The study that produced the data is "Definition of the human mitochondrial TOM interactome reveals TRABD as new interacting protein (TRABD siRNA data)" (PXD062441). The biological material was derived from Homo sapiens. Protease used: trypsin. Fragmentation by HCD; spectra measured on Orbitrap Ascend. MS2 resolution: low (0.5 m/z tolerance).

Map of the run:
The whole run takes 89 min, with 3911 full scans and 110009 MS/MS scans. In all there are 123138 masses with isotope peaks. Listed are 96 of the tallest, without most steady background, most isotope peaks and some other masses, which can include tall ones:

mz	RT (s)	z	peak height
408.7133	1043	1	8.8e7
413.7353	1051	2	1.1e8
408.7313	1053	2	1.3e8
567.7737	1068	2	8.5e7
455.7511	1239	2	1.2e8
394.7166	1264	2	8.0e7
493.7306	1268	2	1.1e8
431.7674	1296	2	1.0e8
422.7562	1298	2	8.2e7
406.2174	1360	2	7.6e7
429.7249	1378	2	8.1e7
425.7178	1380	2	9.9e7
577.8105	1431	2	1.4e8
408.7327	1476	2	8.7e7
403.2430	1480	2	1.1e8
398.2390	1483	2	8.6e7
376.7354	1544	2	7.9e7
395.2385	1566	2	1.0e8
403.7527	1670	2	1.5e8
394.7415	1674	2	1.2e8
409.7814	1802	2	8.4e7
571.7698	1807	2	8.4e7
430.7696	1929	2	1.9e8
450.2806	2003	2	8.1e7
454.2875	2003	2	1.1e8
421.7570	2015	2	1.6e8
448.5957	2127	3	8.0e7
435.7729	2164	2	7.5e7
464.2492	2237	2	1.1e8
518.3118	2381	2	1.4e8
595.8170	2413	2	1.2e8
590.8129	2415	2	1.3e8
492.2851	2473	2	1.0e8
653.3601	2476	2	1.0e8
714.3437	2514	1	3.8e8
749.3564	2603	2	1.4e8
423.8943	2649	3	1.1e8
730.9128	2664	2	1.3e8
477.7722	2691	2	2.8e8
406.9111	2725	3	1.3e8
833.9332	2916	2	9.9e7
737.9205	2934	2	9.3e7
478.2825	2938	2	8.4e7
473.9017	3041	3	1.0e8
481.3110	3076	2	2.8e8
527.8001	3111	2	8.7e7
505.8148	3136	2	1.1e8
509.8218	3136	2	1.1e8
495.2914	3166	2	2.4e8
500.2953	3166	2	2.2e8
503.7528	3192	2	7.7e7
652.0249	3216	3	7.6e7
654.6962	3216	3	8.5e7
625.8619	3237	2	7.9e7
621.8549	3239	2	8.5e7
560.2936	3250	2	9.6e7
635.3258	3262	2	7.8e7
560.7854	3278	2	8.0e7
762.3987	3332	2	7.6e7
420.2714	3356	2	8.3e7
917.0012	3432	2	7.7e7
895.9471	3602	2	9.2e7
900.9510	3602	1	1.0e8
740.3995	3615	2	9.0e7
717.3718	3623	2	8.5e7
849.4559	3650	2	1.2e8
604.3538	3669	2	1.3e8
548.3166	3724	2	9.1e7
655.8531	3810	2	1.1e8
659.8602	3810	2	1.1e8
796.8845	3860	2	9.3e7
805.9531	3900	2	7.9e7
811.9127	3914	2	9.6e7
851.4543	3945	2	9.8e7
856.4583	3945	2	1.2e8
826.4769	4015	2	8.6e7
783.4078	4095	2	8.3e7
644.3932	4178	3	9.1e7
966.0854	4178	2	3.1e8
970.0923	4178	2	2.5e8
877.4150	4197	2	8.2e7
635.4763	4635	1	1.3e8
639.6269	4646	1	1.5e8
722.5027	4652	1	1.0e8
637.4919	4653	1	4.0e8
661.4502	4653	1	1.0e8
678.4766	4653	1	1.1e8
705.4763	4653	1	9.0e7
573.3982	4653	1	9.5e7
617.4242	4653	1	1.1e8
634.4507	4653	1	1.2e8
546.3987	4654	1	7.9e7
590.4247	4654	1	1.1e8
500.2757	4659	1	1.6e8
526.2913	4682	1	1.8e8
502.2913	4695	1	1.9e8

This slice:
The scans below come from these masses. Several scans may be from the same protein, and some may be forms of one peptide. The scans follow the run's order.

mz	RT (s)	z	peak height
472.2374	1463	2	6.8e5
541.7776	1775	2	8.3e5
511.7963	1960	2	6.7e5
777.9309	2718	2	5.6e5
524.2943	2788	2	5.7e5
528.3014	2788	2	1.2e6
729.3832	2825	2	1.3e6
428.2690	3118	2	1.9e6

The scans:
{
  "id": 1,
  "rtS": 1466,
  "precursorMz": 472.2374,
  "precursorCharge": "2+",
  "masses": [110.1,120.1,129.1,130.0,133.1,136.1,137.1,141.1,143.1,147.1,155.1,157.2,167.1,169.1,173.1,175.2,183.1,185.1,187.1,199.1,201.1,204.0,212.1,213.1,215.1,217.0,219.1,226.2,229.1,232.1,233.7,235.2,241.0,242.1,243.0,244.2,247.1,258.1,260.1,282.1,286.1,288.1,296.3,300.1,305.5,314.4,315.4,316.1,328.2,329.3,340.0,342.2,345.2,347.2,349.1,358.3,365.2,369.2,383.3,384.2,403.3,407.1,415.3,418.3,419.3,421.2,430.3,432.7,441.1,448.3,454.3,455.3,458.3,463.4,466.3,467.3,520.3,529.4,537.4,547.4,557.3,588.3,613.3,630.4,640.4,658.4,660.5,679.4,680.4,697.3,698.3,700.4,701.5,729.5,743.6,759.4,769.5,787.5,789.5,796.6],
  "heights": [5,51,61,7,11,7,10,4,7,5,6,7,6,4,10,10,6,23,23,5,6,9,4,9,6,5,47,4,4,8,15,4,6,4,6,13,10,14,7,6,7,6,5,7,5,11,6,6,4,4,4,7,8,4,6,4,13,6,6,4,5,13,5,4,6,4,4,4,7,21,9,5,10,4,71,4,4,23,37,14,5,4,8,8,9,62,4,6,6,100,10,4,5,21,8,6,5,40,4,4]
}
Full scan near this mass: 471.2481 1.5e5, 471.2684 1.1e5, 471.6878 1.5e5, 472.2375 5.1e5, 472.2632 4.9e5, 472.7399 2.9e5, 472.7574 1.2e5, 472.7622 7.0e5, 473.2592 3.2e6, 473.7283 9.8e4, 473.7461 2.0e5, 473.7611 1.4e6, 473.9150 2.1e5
Putative peptide: FVC(+57.02)APPSR(+10.01)
Match confidence: confident
Close rivals: -
Peaks accounted for:
185.1 y1
219.1 a2
229.1 b2-H2O
233.7 y4(2+)
247.1 b2
369.2 y3
407.1 b3
448.3 y4-H2O
466.3 y4
467.3 y4 13C
520.3 y5-NH3
537.4 y5
557.3 b5-H2O
697.3 y6
698.3 y6 13C
759.4 b7

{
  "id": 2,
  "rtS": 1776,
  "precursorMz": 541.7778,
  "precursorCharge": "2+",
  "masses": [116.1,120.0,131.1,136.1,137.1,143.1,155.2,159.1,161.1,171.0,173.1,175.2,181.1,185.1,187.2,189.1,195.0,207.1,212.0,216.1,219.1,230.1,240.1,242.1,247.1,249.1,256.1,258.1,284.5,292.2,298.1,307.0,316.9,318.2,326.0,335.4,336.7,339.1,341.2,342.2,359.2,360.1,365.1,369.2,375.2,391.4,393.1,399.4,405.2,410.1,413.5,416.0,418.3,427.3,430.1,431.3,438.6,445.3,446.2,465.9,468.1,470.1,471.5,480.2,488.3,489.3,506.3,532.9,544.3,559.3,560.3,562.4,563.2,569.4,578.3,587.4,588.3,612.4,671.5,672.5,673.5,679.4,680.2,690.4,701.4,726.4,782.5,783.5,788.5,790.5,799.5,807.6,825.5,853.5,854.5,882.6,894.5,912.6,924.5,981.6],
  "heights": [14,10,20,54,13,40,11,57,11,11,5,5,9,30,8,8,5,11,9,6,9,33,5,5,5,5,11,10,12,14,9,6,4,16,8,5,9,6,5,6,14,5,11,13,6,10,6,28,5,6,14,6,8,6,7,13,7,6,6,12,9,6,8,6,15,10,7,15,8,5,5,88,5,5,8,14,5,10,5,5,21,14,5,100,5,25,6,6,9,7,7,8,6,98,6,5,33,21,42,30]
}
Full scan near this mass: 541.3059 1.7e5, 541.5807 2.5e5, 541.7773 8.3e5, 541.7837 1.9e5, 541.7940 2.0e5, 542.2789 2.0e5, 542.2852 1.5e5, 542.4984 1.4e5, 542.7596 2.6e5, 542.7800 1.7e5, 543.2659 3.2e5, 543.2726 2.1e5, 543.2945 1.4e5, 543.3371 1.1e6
Putative peptide: TGAYQYTIR(+10.01)
Match confidence: confident
Close rivals: -
Peaks accounted for:
131.1 a2
136.1 imm Y
159.1 b2
185.1 y1
230.1 b3
298.1 y2
375.2 b4-H2O
399.4 y3
427.3 y6(2+)
532.9 precursor-H2O(2+)
544.3 y4-H2O
562.4 y4
672.5 y5-H2O
690.4 y5
853.5 y6
854.5 y6 13C
924.5 y7
981.6 y8

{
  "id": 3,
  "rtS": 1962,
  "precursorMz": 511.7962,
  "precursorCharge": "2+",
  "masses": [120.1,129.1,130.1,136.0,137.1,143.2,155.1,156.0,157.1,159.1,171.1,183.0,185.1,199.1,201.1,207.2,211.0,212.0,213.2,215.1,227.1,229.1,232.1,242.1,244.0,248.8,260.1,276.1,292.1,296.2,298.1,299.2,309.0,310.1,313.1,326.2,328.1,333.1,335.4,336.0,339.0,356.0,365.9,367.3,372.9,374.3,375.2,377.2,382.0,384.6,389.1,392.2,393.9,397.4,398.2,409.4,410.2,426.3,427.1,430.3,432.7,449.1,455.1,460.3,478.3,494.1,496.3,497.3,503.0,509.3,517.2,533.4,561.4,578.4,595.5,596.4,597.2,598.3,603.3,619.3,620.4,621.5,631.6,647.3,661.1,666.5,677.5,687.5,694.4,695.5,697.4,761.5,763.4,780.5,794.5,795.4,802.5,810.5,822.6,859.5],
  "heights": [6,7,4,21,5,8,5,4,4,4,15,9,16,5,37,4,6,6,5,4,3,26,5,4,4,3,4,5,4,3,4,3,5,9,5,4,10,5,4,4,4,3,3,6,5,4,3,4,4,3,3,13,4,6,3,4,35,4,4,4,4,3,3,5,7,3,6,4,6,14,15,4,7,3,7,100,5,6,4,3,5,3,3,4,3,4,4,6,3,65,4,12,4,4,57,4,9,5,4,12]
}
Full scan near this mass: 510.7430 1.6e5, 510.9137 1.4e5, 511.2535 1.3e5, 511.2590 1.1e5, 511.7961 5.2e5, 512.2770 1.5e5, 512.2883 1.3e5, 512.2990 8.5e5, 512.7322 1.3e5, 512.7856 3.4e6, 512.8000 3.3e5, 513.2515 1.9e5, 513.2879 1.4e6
Putative peptide: EVVVSVPQR(+10.01)
Match confidence: confident
Close rivals: -
Peaks accounted for:
185.1 y1
201.1 a2
229.1 b2
310.1 b3-H2O
313.1 y2
328.1 b3
392.2 y3-H2O
410.2 y3
496.3 b5-H2O
509.3 y4
596.4 y5
695.5 y6
794.5 y7
795.4 y7 13C

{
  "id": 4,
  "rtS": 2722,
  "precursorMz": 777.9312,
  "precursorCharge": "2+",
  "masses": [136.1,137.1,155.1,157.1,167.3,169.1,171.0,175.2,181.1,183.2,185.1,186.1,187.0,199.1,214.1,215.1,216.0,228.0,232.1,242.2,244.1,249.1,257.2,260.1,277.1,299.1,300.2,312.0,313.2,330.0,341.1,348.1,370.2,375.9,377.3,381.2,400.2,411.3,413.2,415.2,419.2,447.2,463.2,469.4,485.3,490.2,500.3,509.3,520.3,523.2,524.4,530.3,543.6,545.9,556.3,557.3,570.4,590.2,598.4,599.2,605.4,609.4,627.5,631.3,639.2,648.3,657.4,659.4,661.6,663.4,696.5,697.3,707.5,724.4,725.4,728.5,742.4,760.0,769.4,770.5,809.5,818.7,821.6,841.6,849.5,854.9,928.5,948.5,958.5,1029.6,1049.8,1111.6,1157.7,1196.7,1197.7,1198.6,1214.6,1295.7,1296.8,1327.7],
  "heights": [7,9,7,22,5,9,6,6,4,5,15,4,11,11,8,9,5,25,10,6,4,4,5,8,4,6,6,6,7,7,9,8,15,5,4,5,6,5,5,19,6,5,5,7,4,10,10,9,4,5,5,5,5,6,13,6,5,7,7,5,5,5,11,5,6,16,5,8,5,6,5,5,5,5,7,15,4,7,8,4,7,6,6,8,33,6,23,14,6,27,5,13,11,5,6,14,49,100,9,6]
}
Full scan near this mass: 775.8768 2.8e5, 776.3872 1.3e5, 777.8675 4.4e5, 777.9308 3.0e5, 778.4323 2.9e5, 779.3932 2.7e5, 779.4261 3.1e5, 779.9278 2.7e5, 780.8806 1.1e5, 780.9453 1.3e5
Putative peptide: GVAIGQTSLTASVTNK(+8.01)
Match confidence: confident
Close rivals: -
Peaks accounted for:
137.1 y1-H2O
155.1 y1
157.1 b2
228.0 b3
313.2 a4
341.1 b4
370.2 y3
469.4 y4
509.3 b6-NH3
556.3 y5
557.3 y5 13C
627.5 y6 or b7
728.5 y7
809.5 b9-H2O
841.6 y8
928.5 y9 or b10
1029.6 y10
1157.7 y11
1196.7 y12-H2O
1197.7 y12-NH3
1214.6 y12
1327.7 y13

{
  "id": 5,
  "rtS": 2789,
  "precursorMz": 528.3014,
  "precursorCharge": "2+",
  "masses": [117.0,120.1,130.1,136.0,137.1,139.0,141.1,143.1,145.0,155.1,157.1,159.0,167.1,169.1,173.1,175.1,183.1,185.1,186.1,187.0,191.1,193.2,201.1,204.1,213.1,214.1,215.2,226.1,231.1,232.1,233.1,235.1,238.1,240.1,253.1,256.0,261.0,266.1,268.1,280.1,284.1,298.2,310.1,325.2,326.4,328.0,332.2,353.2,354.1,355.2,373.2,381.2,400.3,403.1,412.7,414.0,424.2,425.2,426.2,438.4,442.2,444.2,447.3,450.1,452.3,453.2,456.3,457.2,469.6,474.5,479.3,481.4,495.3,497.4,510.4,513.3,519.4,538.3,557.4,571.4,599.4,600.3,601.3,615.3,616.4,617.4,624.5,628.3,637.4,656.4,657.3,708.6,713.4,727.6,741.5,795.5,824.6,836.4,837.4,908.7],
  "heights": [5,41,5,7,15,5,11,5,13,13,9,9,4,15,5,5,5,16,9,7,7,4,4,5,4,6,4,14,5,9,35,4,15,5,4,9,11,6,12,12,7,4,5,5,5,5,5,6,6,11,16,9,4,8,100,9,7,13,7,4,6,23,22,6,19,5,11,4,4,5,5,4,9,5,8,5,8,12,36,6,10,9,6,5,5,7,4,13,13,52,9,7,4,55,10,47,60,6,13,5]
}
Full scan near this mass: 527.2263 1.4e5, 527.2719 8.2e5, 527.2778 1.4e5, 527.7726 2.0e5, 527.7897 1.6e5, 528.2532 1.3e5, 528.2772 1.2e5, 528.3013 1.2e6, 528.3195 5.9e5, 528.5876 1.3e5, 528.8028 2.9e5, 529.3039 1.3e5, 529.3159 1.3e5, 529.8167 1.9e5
Putative peptide: SGSPAVLAFAK(+8.01)
Match confidence: confident
Close rivals: -
Peaks accounted for:
117.0 a2
120.1 imm F
137.1 y1-H2O
145.0 b2
155.1 y1
204.1 a3
214.1 b3-H2O
226.1 y2
232.1 b3
355.2 y3-H2O
373.2 y3
400.3 b5
412.7 y8(2+)
444.2 y4
456.3 y9(2+)
557.4 y5
656.4 y6
657.3 y6 13C
727.6 y7
824.6 y8

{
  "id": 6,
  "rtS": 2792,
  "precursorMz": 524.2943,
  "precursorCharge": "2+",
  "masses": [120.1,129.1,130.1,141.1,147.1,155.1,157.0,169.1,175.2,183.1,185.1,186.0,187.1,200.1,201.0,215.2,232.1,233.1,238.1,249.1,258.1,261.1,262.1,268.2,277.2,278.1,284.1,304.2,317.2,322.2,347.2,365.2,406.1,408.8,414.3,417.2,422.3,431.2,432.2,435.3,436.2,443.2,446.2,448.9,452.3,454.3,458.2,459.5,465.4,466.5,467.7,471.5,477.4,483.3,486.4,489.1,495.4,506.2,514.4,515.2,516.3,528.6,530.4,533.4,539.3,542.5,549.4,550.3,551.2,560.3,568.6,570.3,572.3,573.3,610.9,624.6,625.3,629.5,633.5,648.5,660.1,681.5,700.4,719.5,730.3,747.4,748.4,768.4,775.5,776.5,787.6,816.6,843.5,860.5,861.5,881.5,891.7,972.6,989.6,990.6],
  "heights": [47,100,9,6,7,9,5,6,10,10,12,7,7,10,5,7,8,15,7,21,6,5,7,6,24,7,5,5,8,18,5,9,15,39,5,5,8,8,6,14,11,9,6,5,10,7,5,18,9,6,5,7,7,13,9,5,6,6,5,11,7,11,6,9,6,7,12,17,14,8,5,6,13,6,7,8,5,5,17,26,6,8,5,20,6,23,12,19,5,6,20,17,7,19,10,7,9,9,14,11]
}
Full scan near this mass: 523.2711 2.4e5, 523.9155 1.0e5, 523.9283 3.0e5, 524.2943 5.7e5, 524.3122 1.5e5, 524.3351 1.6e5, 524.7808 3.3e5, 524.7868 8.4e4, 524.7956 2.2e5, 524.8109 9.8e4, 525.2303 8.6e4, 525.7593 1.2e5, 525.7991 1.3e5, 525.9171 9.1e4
Relative to scan 5, the neutral mass is about 8.01 Da lighter. Shared peaks include scan 5's b3. Shifted by that mass: that scan's y1 to 147.1, y3 to 365.2, y5 to 549.4, y6 to 648.5, y7 to 719.5.
Putative peptide: SGSPAVLAFAK
Match confidence: confident
Close rivals: -
Peaks accounted for:
120.1 imm F
129.1 y1-H2O
147.1 y1
200.1 y2-H2O
232.1 b3
365.2 y3
408.8 y8(2+)
452.3 y9(2+)
515.2 precursor-H2O(2+)
549.4 y5
648.5 y6
719.5 y7
816.6 y8

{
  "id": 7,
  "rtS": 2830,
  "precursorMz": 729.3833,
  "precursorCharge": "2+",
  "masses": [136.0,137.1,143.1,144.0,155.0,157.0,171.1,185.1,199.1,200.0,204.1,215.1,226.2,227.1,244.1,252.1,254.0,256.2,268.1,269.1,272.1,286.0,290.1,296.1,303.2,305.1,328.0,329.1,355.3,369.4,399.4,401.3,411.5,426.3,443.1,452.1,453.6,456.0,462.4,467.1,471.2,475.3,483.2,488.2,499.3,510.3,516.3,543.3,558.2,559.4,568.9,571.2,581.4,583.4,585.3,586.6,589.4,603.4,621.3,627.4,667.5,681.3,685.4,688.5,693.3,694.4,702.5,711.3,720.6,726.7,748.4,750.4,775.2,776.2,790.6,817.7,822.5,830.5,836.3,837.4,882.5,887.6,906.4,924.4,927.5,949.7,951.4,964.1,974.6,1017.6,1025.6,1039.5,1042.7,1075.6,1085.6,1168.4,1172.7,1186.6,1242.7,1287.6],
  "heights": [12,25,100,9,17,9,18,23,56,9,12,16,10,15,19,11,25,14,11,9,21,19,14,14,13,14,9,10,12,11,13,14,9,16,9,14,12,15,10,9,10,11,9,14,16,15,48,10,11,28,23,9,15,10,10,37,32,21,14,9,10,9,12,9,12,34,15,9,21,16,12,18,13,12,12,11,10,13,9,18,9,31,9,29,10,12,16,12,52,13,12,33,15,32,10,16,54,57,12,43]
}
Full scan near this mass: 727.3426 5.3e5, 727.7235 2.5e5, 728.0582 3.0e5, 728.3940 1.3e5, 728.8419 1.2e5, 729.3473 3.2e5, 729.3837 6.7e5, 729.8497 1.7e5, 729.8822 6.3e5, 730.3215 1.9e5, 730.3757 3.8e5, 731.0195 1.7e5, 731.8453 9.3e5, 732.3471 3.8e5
Putative peptide: AVDPTSGQLYGLAR(+10.01)
Match confidence: confident
Close rivals: -
Peaks accounted for:
136.0 imm Y
143.1 a2
171.1 b2
185.1 y1
256.2 y2
268.1 b3-H2O
286.0 b3
369.4 y3
426.3 y4
543.3 a6
571.2 b6
586.6 y11(2+)
589.4 y5
702.5 y6
720.6 precursor-H2O(2+)
830.5 y7
887.6 y8
974.6 y9
1075.6 y10
1172.7 y11
1287.6 y12

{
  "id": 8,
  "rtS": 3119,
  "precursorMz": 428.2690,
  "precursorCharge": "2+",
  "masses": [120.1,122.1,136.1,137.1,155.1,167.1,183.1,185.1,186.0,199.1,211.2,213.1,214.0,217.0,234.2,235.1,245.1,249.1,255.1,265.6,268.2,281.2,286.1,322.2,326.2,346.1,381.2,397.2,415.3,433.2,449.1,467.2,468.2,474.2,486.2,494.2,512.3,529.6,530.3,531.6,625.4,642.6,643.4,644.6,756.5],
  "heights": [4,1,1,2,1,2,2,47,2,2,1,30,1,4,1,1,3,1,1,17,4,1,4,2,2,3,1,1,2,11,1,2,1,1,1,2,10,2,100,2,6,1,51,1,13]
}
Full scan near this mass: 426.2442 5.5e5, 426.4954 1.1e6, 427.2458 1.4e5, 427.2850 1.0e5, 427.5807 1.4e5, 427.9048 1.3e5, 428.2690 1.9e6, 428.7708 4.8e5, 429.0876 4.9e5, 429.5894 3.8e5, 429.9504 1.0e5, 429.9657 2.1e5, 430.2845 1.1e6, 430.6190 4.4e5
Putative peptide: VLLPFTR(+10.01)
Match confidence: confident
Close rivals: -
Peaks accounted for:
120.1 imm F
167.1 y1-H2O
185.1 y1 or a2
213.1 b2
265.6 y4(2+)
268.2 y2-H2O
286.1 y2
322.2 y5(2+)
415.3 y3-H2O
433.2 y3
512.3 y4-H2O
530.3 y4
625.4 y5-H2O
643.4 y5
756.5 y6

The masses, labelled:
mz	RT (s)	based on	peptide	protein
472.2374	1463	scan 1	FVC(+57.02)APPSR(+10.01)	NUP210
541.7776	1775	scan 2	TGAYQYTIR(+10.01)	NUP210
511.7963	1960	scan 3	EVVVSVPQR(+10.01)	NUP210
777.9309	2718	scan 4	GVAIGQTSLTASVTNK(+8.01)	NUP210
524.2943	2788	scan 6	SGSPAVLAFAK	NUP210
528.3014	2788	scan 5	SGSPAVLAFAK(+8.01)	NUP210
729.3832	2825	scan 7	AVDPTSGQLYGLAR(+10.01)	NUP210
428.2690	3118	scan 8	VLLPFTR(+10.01)	NUP210

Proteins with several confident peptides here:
- Scans 1, 2, 3, 4, 5, 6, 7 and 8: 7 peptides of Nuclear pore membrane glycoprotein 210 (NUP210, Q8TEM1). These scans cover residues 33-39, 469-477, 744-751, 1048-1063, 1259-1272, 1548-1556 and 1725-1735 of its 1887 residues.